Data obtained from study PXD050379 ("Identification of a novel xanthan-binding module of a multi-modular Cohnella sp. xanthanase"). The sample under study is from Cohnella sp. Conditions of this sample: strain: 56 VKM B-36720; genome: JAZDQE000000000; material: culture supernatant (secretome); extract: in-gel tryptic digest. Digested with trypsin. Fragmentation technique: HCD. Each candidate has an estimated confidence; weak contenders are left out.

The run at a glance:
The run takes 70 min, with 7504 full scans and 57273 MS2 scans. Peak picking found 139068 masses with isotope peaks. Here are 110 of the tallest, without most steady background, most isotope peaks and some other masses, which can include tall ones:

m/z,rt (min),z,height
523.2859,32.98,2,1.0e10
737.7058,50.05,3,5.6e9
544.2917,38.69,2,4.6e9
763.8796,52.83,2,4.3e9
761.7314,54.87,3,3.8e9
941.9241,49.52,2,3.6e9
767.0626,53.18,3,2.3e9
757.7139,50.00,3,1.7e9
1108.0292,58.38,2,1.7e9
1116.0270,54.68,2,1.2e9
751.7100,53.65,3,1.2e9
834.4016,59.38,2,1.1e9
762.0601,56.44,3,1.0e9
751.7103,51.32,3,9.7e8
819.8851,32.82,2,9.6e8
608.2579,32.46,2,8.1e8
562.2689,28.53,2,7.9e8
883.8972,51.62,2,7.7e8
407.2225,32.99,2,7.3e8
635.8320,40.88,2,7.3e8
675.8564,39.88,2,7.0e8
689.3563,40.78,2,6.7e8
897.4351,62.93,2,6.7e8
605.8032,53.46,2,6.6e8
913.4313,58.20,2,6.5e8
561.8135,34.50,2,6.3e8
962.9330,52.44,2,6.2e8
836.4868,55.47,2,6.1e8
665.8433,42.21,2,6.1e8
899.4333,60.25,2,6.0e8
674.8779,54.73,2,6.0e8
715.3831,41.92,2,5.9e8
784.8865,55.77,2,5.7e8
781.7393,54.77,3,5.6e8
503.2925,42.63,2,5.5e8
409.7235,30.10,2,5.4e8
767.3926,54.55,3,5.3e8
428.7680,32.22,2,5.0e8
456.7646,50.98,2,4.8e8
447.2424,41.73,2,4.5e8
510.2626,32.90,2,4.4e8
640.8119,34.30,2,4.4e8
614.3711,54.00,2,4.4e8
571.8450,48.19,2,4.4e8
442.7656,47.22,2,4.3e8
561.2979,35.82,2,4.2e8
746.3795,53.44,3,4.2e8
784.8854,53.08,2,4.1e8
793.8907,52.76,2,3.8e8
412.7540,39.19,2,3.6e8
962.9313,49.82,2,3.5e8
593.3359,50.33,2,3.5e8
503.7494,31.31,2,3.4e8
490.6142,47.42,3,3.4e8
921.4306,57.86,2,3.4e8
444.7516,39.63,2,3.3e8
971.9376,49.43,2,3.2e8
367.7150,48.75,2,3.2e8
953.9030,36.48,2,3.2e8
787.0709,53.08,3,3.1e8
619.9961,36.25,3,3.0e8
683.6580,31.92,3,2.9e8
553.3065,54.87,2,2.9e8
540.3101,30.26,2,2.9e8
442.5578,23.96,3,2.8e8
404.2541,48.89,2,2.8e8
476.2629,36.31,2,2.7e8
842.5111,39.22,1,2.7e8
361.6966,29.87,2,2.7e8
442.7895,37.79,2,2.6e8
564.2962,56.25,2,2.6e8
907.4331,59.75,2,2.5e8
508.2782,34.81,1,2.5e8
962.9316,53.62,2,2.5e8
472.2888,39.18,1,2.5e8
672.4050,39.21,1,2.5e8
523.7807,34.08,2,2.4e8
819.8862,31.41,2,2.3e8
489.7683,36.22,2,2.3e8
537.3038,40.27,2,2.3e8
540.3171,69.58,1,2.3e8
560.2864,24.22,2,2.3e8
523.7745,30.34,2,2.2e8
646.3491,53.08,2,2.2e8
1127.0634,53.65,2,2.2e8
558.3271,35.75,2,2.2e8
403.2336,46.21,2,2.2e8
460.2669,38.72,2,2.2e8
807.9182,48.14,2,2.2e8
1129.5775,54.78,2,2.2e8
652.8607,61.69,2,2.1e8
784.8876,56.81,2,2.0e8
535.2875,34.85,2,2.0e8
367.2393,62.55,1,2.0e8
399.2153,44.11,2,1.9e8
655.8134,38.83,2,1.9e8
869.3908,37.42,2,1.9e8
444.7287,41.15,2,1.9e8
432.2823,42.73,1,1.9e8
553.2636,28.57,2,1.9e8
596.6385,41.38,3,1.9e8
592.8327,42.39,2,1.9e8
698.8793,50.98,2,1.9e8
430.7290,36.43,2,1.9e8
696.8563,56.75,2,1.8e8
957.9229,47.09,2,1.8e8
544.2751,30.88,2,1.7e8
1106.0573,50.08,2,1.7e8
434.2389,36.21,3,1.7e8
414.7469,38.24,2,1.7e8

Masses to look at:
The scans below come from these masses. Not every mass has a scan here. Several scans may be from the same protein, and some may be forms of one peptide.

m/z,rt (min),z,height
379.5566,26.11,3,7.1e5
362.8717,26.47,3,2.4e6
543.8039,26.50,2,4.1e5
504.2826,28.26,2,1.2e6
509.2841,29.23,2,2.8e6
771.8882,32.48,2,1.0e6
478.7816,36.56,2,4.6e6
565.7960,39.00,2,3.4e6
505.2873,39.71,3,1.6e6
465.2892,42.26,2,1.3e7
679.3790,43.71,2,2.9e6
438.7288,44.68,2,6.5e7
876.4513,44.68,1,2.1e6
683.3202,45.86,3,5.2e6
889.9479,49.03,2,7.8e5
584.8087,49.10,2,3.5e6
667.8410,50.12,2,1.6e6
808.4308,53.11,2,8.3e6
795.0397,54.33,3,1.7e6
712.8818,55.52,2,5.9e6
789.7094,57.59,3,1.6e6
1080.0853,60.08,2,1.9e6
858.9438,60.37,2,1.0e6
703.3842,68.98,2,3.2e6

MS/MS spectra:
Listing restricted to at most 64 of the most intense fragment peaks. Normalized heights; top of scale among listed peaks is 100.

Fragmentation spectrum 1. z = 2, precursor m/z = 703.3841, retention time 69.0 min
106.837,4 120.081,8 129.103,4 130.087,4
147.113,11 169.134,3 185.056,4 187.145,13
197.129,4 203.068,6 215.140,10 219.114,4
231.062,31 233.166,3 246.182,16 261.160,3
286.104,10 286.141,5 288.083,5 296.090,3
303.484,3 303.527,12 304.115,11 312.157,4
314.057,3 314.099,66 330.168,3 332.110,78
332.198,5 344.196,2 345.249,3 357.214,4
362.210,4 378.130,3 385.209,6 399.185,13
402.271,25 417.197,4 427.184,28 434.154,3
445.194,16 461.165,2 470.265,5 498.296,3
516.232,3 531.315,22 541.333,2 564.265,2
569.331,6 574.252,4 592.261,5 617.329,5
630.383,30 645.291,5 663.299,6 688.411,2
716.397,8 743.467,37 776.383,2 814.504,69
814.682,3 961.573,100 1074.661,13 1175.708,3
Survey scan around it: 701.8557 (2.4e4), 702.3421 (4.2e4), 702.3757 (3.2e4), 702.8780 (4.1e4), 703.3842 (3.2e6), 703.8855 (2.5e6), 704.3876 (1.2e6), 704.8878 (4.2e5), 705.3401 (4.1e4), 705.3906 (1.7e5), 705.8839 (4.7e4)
Interpreted peaks: 147.113 is y1, 246.182 is y2, 345.249 is y3, 402.271 is y4, 531.315 is y5, 630.383 is y6, 743.467 is y7, 814.504 is y8, 961.573 is y9, 1074.661 is y10, 1175.708 is y11, 231.062 is b2, 332.110 is b3, 445.194 is b4, 592.261 is b5, 663.299 is b6, 776.383 is b7, 129.103 is y1-18, 130.087 is y1-17, 314.099 is b3-18, 427.184 is b4-18, 574.252 is b5-18, 645.291 is b6-18, 203.068 is a2, 304.115 is a3, 417.197 is a4, 564.265 is a5, 187.145 is int(TL-28), 197.129 is int(TL-18), 215.140 is int(TL), 219.114 is int(FA), 233.166 is int(LF-28), 261.160 is int(LF), 286.141 is int(VEG), 312.157 is int(DTL-18), 330.168 is int(DTL), 332.198 is int(LFA), 344.196 is int(TLF-18), 362.210 is int(TLF), 385.209 is int(VEGV), 120.081 is immonium F
Candidate: DDTLFALVEGVVK, probability 99%

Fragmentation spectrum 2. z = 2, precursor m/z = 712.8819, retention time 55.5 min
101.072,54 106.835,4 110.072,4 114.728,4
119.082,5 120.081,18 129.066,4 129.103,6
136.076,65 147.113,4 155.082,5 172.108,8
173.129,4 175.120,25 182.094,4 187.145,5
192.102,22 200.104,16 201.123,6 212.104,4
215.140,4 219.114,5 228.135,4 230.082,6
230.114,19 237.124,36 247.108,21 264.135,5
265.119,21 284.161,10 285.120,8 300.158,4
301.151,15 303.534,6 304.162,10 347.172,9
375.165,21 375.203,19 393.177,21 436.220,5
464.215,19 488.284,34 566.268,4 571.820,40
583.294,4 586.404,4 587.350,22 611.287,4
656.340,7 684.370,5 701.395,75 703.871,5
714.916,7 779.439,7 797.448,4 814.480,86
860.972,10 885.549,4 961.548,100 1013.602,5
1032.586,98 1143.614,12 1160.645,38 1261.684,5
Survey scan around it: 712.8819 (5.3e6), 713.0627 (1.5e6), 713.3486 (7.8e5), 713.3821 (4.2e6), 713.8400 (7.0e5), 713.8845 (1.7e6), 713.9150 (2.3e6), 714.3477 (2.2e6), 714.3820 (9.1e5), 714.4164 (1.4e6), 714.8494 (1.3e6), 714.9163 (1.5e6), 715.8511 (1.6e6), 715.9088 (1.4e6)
Interpreted peaks: 175.120 is y1, 304.162 is y2, 375.203 is y3, 488.284 is y4, 587.350 is y5, 701.395 is y6, 814.480 is y7, 961.548 is y8, 1032.586 is y9, 1160.645 is y10, 1261.684 is y11, 265.119 is b2, 393.177 is b3, 464.215 is b4, 611.287 is b5, 684.370 is y6-17, 797.448 is y7-17, 1143.614 is y10-17, 571.820 is y10-18^2, 247.108 is b2-18, 375.165 is b3-18, 237.124 is a2, 436.220 is a4, 703.871 is parent-18^2, 172.108 is int(QA-28), 200.104 is int(QA), 212.104 is int(TQ-18), 219.114 is int(AF), 228.135 is int(LN), 230.114 is int(TQ), 301.151 is int(TQA), 347.172 is int(QAF), 101.072 is immonium Q, 120.081 is immonium F, 136.076 is immonium Y
Candidate: YTQAFLNVLAER, probability 99%

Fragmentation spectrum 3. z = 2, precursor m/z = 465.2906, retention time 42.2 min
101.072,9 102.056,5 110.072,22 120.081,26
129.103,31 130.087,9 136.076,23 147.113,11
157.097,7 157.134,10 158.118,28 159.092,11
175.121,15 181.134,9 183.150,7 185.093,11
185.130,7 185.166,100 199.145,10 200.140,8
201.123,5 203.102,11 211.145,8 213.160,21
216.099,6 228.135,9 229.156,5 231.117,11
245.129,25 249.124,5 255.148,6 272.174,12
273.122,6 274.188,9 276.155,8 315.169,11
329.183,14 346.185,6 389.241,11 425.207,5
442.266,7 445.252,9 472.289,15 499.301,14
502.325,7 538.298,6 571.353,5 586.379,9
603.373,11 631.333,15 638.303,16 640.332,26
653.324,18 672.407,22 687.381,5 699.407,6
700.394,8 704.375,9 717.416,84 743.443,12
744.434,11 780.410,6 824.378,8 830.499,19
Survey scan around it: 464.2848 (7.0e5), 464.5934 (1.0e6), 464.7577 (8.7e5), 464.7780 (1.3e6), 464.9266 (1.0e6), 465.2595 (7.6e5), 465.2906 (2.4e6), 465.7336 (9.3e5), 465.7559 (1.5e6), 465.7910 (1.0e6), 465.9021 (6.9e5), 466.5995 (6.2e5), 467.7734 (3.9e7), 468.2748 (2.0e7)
Interpreted peaks: 147.113 is y1, 276.155 is y2, 389.241 is y3, 502.325 is y4, 603.373 is y5, 717.416 is y6, 830.499 is y7, 213.160 is b2, 129.103 is y1-18, 130.087 is y1-17, 699.407 is y6-18, 700.394 is y6-17, 185.166 is a2, 329.183 is int(INT), 442.266 is int(INTL), 102.056 is immonium E
Candidate: VINTLLEK, probability 99%

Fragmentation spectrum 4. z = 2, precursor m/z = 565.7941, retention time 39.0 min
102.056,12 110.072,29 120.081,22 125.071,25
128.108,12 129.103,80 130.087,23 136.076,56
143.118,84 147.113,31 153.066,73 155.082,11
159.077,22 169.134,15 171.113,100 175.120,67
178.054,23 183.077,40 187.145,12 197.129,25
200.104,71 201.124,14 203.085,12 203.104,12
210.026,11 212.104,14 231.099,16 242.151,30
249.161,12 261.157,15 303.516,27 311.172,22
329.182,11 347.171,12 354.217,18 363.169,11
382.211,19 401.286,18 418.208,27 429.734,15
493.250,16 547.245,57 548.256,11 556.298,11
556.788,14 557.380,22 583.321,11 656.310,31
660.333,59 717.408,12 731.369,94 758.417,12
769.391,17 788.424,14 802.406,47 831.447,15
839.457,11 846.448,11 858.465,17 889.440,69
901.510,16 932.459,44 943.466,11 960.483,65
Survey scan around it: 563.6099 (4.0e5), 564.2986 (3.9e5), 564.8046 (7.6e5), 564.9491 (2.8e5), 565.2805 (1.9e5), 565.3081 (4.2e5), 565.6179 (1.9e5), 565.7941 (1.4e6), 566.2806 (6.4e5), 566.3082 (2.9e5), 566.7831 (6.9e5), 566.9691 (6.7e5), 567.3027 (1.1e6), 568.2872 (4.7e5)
Interpreted peaks: 175.120 is y1, 347.171 is y3, 418.208 is y4, 547.245 is y5, 660.333 is y6, 731.369 is y7, 802.406 is y8, 889.440 is y9, 960.483 is y10, 171.113 is b2, 242.151 is b3, 329.182 is b4, 311.172 is b4-18, 382.211 is b5-18, 143.118 is a2, 556.788 is parent-18^2, 159.077 is int(AS), 102.056 is immonium E
Candidate: GLASAAIEAGDR, probability 99%

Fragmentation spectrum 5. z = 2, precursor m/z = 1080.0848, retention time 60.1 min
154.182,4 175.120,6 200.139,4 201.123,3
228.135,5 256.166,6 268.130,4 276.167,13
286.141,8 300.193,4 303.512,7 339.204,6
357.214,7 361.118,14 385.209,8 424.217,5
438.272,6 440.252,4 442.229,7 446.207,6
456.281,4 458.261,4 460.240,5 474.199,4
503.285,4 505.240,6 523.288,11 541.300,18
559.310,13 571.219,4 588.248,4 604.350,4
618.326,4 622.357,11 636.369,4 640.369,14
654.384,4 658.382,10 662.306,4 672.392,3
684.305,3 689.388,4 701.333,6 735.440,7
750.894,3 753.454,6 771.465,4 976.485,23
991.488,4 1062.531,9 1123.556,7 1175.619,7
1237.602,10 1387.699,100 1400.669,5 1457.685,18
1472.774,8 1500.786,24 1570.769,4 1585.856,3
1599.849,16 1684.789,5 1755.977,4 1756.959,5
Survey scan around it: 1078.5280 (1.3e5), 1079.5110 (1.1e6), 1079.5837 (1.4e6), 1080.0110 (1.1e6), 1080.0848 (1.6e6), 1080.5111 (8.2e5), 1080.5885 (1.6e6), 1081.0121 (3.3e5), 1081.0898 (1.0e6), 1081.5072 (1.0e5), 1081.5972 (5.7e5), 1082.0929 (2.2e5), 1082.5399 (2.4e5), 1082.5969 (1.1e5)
Interpreted peaks: 175.120 is y1, 991.488 is y9, 1062.531 is y10, 1175.619 is y11, 1387.699 is y13, 1500.786 is y14, 750.894 is y14^2, 1599.849 is y15, 460.240 is b5, 559.310 is b6, 658.382 is b7, 771.465 is b8, 286.141 is b3-18, 385.209 is b4-18, 442.229 is b5-18, 541.300 is b6-18, 640.369 is b7-18, 753.454 is b8-18, 201.123 is int(TV), 256.166 is int(VGV), 357.214 is int(TVGV)
Candidate: TTTVGVVIPDIANANFAEVAR with an M+1 precursor, probability 90%

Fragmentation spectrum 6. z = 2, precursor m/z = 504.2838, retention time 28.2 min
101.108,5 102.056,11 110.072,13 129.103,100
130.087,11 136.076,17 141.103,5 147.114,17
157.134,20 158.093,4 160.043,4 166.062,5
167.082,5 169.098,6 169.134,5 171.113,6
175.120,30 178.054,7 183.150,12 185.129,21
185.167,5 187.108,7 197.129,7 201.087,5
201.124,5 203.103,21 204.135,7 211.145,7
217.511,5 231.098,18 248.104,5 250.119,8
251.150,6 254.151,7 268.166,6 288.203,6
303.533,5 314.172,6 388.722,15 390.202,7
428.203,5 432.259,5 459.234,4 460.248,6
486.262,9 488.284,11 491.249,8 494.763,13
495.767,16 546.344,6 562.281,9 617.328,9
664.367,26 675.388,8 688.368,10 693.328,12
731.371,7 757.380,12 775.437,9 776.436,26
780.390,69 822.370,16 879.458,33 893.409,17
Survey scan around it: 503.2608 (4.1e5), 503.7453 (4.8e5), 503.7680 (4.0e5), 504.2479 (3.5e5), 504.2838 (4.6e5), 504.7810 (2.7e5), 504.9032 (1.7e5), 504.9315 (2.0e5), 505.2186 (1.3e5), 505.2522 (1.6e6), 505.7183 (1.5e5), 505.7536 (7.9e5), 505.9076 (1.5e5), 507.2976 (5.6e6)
Interpreted peaks: 175.120 is y1, 488.284 is y4, 617.328 is y5, 780.390 is y6, 879.458 is y7, 158.093 is y1-17, 211.145 is b2-17, 101.108 is a1, 495.767 is parent-17^2, 314.172 is int(EAI), 102.056 is immonium E, 136.076 is immonium Y
Candidate: KVYEAIER, probability 99%

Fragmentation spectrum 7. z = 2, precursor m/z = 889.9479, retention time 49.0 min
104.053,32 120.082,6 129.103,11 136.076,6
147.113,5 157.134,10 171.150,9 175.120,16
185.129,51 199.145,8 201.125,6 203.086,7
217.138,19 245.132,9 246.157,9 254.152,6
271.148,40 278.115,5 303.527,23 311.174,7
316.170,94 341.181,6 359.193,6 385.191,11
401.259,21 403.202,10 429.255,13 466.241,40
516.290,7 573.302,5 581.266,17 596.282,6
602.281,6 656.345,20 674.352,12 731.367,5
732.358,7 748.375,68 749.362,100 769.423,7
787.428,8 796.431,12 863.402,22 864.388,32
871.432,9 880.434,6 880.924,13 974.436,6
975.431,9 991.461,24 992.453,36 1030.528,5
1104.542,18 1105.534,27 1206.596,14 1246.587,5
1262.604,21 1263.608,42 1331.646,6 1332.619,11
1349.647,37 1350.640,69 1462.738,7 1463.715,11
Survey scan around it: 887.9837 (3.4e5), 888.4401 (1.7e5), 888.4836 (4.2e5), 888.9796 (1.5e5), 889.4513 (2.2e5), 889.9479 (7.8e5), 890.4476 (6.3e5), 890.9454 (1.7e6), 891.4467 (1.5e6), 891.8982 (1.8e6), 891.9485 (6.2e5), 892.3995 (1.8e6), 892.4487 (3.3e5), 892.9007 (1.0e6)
Interpreted peaks: 175.120 is y1, 246.157 is y2, 466.241 is y4, 581.266 is y5, 749.362 is y7, 864.388 is y8, 992.453 is y9, 1105.534 is y10, 1206.596 is y11, 1263.608 is y12, 1350.640 is y13, 1463.715 is y14, 732.358 is y14^2, 185.129 is b2, 316.170 is b3, 429.255 is b4, 516.290 is b5, 573.302 is b6, 674.352 is b7, 787.428 is b8, 1030.528 is b10, 974.436 is y9-18, 975.431 is y9-17, 1246.587 is y12-17, 1332.619 is y13-18, 656.345 is b7-18, 769.423 is b8-18, 157.134 is a2, 401.259 is a4, 880.924 is parent-18^2, 201.125 is int(IS), 203.086 is int(AM), 217.138 is int(MI-28), 245.132 is int(MI), 359.193 is int(ISGT), 403.202 is int(AMIS), 104.053 is immonium M, 136.076 is immonium Y
Candidate: IAMISGTLQDPAN[Deamidated]GYAR, probability 99%

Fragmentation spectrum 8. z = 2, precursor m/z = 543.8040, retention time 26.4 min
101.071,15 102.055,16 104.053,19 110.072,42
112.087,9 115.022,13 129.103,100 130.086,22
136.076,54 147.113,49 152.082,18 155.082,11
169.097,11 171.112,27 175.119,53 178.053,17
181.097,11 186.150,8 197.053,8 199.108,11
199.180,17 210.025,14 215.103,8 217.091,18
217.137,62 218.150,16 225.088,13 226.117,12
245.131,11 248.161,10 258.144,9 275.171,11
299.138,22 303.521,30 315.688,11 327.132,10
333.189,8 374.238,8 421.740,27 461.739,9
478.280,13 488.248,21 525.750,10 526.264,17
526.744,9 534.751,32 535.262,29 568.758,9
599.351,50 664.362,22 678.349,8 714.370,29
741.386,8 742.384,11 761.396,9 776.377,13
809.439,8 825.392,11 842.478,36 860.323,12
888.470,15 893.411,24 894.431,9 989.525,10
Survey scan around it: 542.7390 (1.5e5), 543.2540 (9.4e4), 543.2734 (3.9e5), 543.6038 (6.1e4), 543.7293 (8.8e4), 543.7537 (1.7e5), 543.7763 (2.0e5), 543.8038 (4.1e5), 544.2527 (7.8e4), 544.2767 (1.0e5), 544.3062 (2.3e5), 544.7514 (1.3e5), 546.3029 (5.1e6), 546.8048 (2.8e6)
Interpreted peaks: 147.113 is y1, 275.171 is y2, 374.238 is y3, 599.351 is y5, 714.370 is y6, 842.478 is y7, 421.740 is y7^2, 478.280 is y8^2, 245.131 is b2, 488.248 is b4, 129.103 is y1-18, 130.086 is y1-17, 258.144 is y2-17, 461.739 is b8-18^2, 217.137 is a2, 101.071 is immonium Q, 104.053 is immonium M
Candidate: MLKDPQVQK, probability 99%

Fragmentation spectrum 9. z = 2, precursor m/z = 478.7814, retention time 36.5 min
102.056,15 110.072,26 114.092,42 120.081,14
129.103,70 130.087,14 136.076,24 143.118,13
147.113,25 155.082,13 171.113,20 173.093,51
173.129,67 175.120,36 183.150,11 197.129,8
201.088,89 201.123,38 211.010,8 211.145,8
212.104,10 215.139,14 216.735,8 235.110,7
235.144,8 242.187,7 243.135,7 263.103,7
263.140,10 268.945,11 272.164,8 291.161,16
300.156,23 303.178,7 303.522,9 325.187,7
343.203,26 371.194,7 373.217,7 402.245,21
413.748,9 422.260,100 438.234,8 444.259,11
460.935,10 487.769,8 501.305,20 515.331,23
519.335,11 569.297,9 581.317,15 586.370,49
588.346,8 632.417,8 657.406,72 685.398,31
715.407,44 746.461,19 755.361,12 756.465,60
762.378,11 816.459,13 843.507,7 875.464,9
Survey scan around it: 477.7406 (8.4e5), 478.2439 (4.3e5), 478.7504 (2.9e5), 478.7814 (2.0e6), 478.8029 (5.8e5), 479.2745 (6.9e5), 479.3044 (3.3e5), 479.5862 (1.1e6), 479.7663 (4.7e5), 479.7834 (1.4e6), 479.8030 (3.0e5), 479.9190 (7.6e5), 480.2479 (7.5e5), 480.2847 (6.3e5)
Interpreted peaks: 175.120 is y1, 303.178 is y2, 402.245 is y3, 515.331 is y4, 586.370 is y5, 657.406 is y6, 201.088 is b2, 300.156 is b3, 371.194 is b4, 173.093 is a2, 272.164 is a3, 102.056 is immonium E
Candidate: AEVAAIVQR, probability 95%

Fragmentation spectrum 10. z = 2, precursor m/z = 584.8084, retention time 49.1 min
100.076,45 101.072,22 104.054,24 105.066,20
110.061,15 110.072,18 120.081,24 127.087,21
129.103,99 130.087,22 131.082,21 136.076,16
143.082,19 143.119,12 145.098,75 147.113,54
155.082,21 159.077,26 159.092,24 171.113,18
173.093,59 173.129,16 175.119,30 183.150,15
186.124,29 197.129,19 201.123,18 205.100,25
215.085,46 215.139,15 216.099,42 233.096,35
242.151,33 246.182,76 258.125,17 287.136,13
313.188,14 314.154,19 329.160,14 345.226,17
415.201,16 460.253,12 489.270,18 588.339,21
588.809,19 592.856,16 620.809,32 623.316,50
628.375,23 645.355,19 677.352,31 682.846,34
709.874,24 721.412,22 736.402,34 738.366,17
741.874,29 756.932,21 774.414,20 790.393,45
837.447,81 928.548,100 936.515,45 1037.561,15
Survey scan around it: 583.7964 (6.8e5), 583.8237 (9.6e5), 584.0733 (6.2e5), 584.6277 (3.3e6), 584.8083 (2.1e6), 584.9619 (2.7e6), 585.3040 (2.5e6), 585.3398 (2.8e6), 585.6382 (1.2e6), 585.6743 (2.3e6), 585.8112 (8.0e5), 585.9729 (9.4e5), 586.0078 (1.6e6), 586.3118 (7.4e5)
Interpreted peaks: 175.119 is y1, 345.226 is y3, 460.253 is y4, 623.316 is y5, 736.402 is y6, 837.447 is y7, 936.515 is y8, 1037.561 is y9, 233.096 is b2, 215.085 is b2-18, 314.154 is b3-18, 415.201 is b4-18, 205.100 is a2, 104.054 is immonium M, 136.076 is immonium Y
Candidate: MTVTIYDVAR, probability 99%

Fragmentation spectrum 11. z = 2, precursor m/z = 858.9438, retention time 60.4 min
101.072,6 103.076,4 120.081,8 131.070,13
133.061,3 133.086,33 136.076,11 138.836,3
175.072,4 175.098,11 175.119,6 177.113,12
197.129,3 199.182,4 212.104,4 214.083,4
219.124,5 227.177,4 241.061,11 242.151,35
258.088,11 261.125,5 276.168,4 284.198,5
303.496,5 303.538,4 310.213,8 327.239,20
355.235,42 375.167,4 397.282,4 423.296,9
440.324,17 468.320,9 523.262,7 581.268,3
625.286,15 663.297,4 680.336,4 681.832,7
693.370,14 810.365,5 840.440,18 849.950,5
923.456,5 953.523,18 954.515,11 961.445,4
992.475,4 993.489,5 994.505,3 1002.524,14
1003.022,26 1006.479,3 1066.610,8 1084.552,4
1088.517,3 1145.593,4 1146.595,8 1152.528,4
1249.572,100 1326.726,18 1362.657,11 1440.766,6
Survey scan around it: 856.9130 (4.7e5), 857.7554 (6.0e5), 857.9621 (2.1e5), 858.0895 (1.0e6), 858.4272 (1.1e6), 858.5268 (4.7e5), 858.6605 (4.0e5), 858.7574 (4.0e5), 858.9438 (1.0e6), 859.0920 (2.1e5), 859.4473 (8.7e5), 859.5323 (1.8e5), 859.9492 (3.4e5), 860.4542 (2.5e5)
Interpreted peaks: nothing assigned
Candidate: none found

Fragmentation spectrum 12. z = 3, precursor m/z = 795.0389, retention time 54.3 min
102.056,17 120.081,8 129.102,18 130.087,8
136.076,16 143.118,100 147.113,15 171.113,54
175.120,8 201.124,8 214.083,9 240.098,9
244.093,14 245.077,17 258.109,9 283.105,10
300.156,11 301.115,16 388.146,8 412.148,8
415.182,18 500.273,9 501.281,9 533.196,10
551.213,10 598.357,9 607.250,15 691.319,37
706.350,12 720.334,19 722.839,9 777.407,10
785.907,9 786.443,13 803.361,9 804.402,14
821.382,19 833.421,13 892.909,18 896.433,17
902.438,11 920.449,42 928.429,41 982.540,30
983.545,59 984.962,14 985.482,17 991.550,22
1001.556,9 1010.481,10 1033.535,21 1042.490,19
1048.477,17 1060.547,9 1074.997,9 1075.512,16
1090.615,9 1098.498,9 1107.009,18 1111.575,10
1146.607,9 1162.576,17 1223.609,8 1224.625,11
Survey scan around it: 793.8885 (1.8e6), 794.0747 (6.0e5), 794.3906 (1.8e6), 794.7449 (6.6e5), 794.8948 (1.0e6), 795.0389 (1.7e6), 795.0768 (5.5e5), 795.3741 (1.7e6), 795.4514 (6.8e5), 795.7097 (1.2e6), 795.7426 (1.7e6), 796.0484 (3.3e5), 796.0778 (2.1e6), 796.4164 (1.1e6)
Interpreted peaks: 147.113 is y1, 607.250 is y5, 720.334 is y6, 833.421 is y7, 1060.547 is y9, 1223.609 is y10, 892.909 is y14^2, 928.429 is y15^2, 984.962 is y16^2, 1042.490 is y17^2, 1107.009 is y18^2, 171.113 is b2, 300.156 is b3, 415.182 is b4, 129.102 is y1-18, 130.087 is y1-17, 896.433 is y15-64^2, 1010.481 is y17-64^2, 1098.498 is y18-17^2, 143.118 is a2, 301.115 is int(NAD), 102.056 is immonium E, 136.076 is immonium Y
Candidate: GIEDIANM[Oxidation]YHYNIILC[Carbamidomethyl]NADK, probability 90%

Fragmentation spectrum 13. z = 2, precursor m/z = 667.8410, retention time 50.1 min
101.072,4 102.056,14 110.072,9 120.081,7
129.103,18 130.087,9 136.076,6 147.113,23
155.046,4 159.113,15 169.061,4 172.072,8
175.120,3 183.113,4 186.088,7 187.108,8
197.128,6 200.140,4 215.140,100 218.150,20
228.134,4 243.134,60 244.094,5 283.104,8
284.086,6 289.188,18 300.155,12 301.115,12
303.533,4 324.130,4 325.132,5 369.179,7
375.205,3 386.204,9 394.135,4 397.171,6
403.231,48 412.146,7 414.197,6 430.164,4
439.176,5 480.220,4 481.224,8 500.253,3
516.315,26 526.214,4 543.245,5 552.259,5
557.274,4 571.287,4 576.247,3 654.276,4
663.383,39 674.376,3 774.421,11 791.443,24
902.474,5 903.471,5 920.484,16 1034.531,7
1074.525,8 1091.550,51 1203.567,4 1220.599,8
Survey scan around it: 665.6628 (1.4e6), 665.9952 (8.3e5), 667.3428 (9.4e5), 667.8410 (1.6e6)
Interpreted peaks: 147.113 is y1, 571.287 is y4, 187.108 is b2, 1074.525 is b9, 129.103 is y1-18, 130.087 is y1-17, 159.113 is a2, 102.056 is immonium E, 120.081 is immonium F, 136.076 is immonium Y
Candidate: SVETYALFYNK, probability 55%; DNALFPSGTANVK with an M+1 precursor, probability 10%

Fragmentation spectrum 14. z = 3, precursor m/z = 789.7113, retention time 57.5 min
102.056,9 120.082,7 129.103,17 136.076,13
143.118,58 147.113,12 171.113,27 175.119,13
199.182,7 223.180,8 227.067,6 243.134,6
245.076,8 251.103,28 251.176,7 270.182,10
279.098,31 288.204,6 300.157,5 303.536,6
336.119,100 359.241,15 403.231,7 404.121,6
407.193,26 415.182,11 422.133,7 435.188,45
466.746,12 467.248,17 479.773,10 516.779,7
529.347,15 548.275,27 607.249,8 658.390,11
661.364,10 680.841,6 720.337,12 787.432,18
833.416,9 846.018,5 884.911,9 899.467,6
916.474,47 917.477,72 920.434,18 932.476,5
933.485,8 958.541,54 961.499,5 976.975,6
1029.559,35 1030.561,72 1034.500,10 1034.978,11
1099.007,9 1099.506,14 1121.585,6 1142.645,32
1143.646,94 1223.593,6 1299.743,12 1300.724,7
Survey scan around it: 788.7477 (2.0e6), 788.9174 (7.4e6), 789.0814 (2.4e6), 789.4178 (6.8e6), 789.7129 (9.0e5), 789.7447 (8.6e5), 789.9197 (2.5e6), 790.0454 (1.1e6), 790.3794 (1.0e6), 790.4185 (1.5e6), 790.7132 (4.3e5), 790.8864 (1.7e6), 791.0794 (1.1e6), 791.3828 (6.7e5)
Relative to scan 12, the neutral mass is about 15.98 Da lighter. The peaks in common include that scan's b2, b3, b4, y1, y5, y6 and y7. Moved by the same mass, divided by the ion's charge: scan 12's y14^2 to 884.911, y15^2 to 920.434, y16^2 to 976.975, y17^2 to 1034.500, y18^2 to 1099.007.
Interpreted peaks: 147.113 is y1, 607.249 is y5, 720.337 is y6, 833.416 is y7, 680.841 is y11^2, 884.911 is y14^2, 920.434 is y15^2, 976.975 is y16^2, 1034.500 is y17^2, 1099.007 is y18^2, 171.113 is b2, 300.157 is b3, 415.182 is b4, 129.103 is y1-18, 143.118 is a2, 102.056 is immonium E, 136.076 is immonium Y, 1099.506 is y18^2 isotope
Candidate: GIEDIANMYHYNIILC[Carbamidomethyl]NADK, probability 99%

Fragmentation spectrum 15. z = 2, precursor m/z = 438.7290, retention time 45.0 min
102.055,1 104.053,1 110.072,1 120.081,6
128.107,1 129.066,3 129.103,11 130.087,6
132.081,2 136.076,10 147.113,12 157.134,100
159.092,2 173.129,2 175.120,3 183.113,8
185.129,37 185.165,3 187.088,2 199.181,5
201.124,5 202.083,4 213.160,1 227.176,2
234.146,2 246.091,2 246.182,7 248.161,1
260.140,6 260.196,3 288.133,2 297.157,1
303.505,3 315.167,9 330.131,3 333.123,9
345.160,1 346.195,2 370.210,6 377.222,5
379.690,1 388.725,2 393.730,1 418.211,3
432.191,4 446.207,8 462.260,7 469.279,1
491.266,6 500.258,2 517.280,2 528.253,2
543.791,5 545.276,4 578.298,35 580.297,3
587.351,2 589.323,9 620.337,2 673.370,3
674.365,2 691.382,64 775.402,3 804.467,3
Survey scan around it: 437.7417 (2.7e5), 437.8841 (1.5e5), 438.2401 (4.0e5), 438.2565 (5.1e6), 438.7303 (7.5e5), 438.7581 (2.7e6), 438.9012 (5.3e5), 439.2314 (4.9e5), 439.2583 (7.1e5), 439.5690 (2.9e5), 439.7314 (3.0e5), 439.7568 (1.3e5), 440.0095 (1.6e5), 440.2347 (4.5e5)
Interpreted peaks: 147.113 is y1, 246.182 is y2, 589.323 is y5, 775.402 is y6, 288.133 is b2, 129.103 is y1-18, 130.087 is y1-17, 379.690 is y6-17^2, 260.140 is a2, 159.092 is immonium W
Candidate: TWDDLVK, probability 90%

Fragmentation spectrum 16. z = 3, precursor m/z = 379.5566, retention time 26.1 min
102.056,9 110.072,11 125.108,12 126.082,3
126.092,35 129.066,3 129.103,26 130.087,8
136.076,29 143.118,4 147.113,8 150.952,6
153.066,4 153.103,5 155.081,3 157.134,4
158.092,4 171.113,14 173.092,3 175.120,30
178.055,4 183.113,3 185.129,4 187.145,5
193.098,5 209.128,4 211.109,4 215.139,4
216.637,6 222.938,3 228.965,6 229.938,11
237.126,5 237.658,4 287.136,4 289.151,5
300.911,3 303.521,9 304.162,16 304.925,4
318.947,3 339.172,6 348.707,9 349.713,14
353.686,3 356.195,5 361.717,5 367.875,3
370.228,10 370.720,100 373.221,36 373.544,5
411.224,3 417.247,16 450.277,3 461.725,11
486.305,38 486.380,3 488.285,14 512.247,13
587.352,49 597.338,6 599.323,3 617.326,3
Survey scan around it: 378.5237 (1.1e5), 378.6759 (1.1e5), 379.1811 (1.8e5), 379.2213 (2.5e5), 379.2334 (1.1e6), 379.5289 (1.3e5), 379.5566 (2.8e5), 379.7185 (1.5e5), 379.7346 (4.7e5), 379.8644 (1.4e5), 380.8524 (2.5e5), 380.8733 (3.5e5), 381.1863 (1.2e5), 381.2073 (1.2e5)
Interpreted peaks: 175.120 is y1, 304.162 is y2, 417.247 is y3, 209.128 is y3^2, 488.285 is y4, 617.326 is y5, 129.103 is b2^2, 158.092 is y1-17, 287.136 is y2-17, 599.323 is y5-18, 373.221 is parent-18^3, 373.544 is parent-17^3, 102.056 is immonium E, 136.076 is immonium Y
Candidate: KKVYEAIER with an M+1 precursor, probability 99%

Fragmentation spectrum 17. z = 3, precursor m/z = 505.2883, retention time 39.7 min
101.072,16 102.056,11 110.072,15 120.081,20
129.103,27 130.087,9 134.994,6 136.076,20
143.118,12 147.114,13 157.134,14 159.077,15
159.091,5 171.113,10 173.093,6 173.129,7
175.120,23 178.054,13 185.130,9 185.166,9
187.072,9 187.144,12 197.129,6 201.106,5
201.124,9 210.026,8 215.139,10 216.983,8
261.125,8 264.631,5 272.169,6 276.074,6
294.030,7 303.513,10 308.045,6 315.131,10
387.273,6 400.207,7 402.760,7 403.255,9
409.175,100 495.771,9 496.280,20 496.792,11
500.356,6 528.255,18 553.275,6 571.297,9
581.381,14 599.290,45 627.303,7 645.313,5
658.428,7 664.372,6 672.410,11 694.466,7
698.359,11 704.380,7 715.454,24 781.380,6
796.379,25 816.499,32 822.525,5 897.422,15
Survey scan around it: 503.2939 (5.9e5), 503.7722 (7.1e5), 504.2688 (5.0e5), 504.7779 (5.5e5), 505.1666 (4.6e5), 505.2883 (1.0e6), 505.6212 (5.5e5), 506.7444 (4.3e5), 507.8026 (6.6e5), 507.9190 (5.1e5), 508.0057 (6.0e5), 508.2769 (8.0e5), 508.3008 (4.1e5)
Interpreted peaks: 175.120 is y1, 387.273 is y3, 500.356 is y4, 658.428 is y6, 715.454 is y7, 816.499 is y8, 528.255 is b5, 264.631 is b5^2, 599.290 is b6, 698.359 is b7, 400.207 is b8^2, 571.297 is a6, 101.072 is immonium Q
Candidate: RADGQAVTGGTILVR, probability 99%

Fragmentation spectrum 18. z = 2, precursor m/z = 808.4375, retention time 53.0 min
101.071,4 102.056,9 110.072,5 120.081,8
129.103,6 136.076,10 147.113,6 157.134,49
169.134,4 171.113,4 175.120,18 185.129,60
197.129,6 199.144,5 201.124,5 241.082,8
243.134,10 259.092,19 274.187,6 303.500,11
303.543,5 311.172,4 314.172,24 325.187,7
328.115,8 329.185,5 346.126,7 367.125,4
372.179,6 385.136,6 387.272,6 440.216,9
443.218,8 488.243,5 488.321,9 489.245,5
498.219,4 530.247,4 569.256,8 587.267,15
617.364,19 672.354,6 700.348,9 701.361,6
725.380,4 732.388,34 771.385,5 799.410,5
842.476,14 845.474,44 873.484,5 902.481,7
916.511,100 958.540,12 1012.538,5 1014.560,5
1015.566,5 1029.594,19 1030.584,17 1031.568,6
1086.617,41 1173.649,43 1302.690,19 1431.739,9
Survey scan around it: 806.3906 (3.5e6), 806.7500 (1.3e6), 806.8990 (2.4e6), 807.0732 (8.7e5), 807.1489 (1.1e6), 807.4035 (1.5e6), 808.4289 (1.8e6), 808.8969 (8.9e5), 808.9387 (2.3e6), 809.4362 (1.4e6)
Interpreted peaks: 175.120 is y1, 274.187 is y2, 387.272 is y3, 617.364 is y5, 732.388 is y6, 845.474 is y7, 916.511 is y8, 1029.594 is y9, 1086.617 is y10, 1173.649 is y11, 1302.690 is y12, 1431.739 is y13, 185.129 is b2, 314.172 is b3, 443.218 is b4, 530.247 is b5, 587.267 is b6, 700.348 is b7, 771.385 is b8, 569.256 is b6-18, 157.134 is a2, 672.354 is a7, 171.113 is int(GI), 201.124 is int(SL), 241.082 is int(EE-18), 243.134 is int(LE), 259.092 is int(EE), 328.115 is int(EES-18), 329.185 is int(SGIA), 346.126 is int(EES), 372.179 is int(LEE), 102.056 is immonium E
Candidate: ALEESGIALDE[Methyl]SLVR, probability 65%

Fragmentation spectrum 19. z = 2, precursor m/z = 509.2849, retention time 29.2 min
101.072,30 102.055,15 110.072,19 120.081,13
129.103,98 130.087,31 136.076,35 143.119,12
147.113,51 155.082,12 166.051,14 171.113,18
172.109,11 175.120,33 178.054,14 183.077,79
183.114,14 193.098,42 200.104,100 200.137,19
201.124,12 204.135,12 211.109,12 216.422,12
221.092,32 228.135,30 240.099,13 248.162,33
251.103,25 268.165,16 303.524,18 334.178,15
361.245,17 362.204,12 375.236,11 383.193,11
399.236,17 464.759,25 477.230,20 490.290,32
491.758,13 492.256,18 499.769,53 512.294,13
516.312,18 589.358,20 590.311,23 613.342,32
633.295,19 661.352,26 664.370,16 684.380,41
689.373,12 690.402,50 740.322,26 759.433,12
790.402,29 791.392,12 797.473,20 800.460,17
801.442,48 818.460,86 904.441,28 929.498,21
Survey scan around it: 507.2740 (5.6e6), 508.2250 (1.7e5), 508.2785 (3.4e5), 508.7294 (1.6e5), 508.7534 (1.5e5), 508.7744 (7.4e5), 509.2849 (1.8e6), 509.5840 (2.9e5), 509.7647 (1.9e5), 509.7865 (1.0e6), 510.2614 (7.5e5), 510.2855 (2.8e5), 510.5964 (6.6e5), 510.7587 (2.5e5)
Interpreted peaks: 147.113 is y1, 248.162 is y2, 361.245 is y3, 490.290 is y4, 589.358 is y5, 690.402 is y6, 818.460 is y7, 200.104 is b2, 129.103 is y1-18, 130.087 is y1-17, 800.460 is y7-18, 801.442 is y7-17, 929.498 is y8-17, 464.759 is y8-18^2, 183.077 is b2-17, 172.109 is a2, 101.072 is immonium Q, 102.055 is immonium E
Candidate: AQQTVEITK, probability 99%

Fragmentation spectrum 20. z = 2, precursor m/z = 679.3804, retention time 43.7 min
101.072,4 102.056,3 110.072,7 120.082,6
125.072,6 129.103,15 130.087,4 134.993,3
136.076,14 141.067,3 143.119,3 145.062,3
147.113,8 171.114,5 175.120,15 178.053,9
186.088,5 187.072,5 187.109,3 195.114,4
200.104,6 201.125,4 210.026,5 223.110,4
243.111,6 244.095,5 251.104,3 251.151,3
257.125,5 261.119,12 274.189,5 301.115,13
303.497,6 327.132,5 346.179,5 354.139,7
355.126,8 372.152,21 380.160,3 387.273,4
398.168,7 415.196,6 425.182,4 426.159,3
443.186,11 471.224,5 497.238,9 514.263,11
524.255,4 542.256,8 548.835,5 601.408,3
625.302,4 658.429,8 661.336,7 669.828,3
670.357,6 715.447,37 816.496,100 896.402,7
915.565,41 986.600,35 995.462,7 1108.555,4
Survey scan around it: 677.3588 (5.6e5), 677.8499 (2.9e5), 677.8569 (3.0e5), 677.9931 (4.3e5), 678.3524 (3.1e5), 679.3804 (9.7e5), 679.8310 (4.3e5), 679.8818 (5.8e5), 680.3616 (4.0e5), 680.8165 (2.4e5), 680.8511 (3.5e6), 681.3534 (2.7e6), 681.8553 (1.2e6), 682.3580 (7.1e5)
Relative to scan 17, this peptide measures about 156.10 Da lighter. Shared peaks include that scan's y1, y3, y6, y7 and y8. Shifted by that mass: that scan's b5 to 372.152 (b4 here), b6 to 443.186 (b5 here), b7 to 542.256 (b6 here).
Interpreted peaks: 175.120 is y1, 274.189 is y2, 387.273 is y3, 601.408 is y5, 658.429 is y6, 715.447 is y7, 816.496 is y8, 915.565 is y9, 986.600 is y10, 187.072 is b2, 244.095 is b3, 372.152 is b4, 443.186 is b5, 542.256 is b6, 548.835 is y11-18^2, 354.139 is b4-18, 355.126 is b4-17, 425.182 is b5-18, 426.159 is b5-17, 524.255 is b6-18, 625.302 is b7-18, 415.196 is a5, 514.263 is a6, 143.119 is int(AV-28), 171.114 is int(AV), 186.088 is int(GQ), 200.104 is int(QA), 201.125 is int(VT), 257.125 is int(GQA), 301.115 is int(DGQ), 101.072 is immonium Q
Candidate: ADGQAVTGGTILVR, probability 99%

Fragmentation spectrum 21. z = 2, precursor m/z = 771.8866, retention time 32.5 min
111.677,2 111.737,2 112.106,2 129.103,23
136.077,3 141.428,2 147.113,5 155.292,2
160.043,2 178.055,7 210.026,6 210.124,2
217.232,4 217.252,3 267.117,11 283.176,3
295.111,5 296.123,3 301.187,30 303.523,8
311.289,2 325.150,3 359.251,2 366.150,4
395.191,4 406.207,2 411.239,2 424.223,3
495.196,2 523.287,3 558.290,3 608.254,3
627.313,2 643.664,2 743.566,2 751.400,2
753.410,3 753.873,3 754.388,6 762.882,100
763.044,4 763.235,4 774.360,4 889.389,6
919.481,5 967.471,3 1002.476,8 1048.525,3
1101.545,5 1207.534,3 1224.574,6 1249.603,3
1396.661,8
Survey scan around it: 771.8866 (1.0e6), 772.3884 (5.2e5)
Interpreted peaks: nothing assigned
Candidate: none found

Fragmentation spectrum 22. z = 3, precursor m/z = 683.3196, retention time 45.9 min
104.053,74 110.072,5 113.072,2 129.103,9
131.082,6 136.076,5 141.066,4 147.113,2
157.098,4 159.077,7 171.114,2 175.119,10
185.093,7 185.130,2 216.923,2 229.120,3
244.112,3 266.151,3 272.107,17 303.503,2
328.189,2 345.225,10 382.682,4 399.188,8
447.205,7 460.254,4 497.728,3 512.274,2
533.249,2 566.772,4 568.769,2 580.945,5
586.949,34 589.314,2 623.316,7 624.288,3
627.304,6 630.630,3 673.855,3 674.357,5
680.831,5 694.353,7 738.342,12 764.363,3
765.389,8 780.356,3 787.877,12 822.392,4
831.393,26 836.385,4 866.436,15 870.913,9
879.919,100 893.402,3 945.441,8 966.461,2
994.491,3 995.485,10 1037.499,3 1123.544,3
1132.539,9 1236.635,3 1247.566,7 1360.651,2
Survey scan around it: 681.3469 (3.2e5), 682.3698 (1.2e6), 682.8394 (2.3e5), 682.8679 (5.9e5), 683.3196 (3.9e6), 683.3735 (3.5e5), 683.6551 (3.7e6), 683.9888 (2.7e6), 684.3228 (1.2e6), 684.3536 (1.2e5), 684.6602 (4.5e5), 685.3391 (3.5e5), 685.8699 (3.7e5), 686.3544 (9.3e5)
Interpreted peaks: 175.119 is y1, 345.225 is y3, 460.254 is y4, 623.316 is y5, 694.353 is y6, 765.389 is y7, 866.436 is y8, 995.485 is y9, 1132.539 is y10, 566.772 is y10^2, 1247.566 is y11, 624.288 is y11^2, 1360.651 is y12, 680.831 is y12^2, 738.342 is y13^2, 787.877 is y14^2, 831.393 is y15^2, 879.919 is y16^2, 586.949 is y16^3, 945.441 is y17^2, 630.630 is y17^3, 159.077 is b2, 822.392 is y15-18^2, 870.913 is y16-18^2, 141.066 is b2-18, 272.107 is b3-18, 131.082 is a2, 157.098 is int(PS-28), 171.114 is int(AV), 185.093 is int(PS), 229.120 is int(DI), 328.189 is int(VDI), 399.188 is int(PSVD), 512.274 is int(PSVDI), 627.304 is int(PSVDID), 104.053 is immonium M, 110.072 is immonium H, 136.076 is immonium Y
Candidate: GTMPSVDIDHETAAYDAVR, probability 99%

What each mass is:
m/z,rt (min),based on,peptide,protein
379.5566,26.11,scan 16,KKVYEAIER with an M+1 precursor,ccpA
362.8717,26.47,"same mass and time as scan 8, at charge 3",MLKDPQVQK,DUF1641 domain-containing protein (A0ABT6TTK9)
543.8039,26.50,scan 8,MLKDPQVQK,DUF1641 domain-containing protein (A0ABT6TTK9)
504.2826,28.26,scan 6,KVYEAIER,ccpA
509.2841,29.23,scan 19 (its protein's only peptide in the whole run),AQQTVEITK,Zinc ribbon protein (A0A3D9KTL8) (rests on one peptide)
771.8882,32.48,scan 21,no label,-
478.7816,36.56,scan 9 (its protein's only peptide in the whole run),AEVAAIVQR,S-layer homology domain-containing protein (A0ABT6TSL8) (rests on one peptide)
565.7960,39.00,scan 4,GLASAAIEAGDR,DUF1641 domain-containing protein (A0ABT6TTK9)
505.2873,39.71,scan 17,RADGQAVTGGTILVR,rpmA
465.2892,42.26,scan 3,VINTLLEK,ccpA
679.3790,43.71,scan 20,ADGQAVTGGTILVR,rpmA
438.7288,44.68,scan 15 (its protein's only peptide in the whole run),TWDDLVK,Extracellular solute-binding protein (A0ABT6TIT4) (rests on one peptide)
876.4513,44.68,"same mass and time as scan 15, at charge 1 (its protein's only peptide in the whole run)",TWDDLVK,Extracellular solute-binding protein (A0ABT6TIT4) (rests on one peptide)
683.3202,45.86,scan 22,GTMPSVDIDHETAAYDAVR,ccpA
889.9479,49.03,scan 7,IAMISGTLQDPAN[Deamidated]GYAR,ccpA
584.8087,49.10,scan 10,MTVTIYDVAR,ccpA
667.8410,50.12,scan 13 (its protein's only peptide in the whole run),SVETYALFYNK (uncertain),"Maltodextrin-binding protein (A0A3D9I6T7), if the peptide is right (rests on one peptide)"
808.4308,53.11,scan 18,ALEESGIALDE[Methyl]SLVR (uncertain),"ccpA, if the peptide is right"
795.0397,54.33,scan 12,GIEDIANM[Oxidation]YHYNIILC[Carbamidomethyl]NADK,ccpA
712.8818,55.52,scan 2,YTQAFLNVLAER,DUF1641 domain-containing protein (A0ABT6TTK9)
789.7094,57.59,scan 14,GIEDIANMYHYNIILC[Carbamidomethyl]NADK,ccpA
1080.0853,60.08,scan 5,TTTVGVVIPDIANANFAEVAR with an M+1 precursor,ccpA
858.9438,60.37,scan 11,no label,-
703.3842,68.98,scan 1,DDTLFALVEGVVK,rpmA

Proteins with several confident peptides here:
- Scans 1, 17 and 20: 3 peptides of Large ribosomal subunit protein bL27 (rpmA, A0ABT6TE52, Cohnella hashimotonis). These scans cover residues 33-47 and 64-76 of its 102 residues.
- Scans 2, 4 and 8: 3 peptides of DUF1641 domain-containing protein (KB449_34310, A0ABT6TTK9, Cohnella hashimotonis). These scans cover residues 89-100, 116-124 and 128-139 of its 143 residues.
- Scans 3, 5, 6, 7, 10, 12, 14, 16 and 22: 8 peptides of Catabolite control protein A (ccpA, A0ABT6TI11, Cohnella hashimotonis). These scans cover residues 1-10, 35-43, 60-100, 108-115, 152-170 and 180-196 of its 335 residues. Scan 18 may belong here too.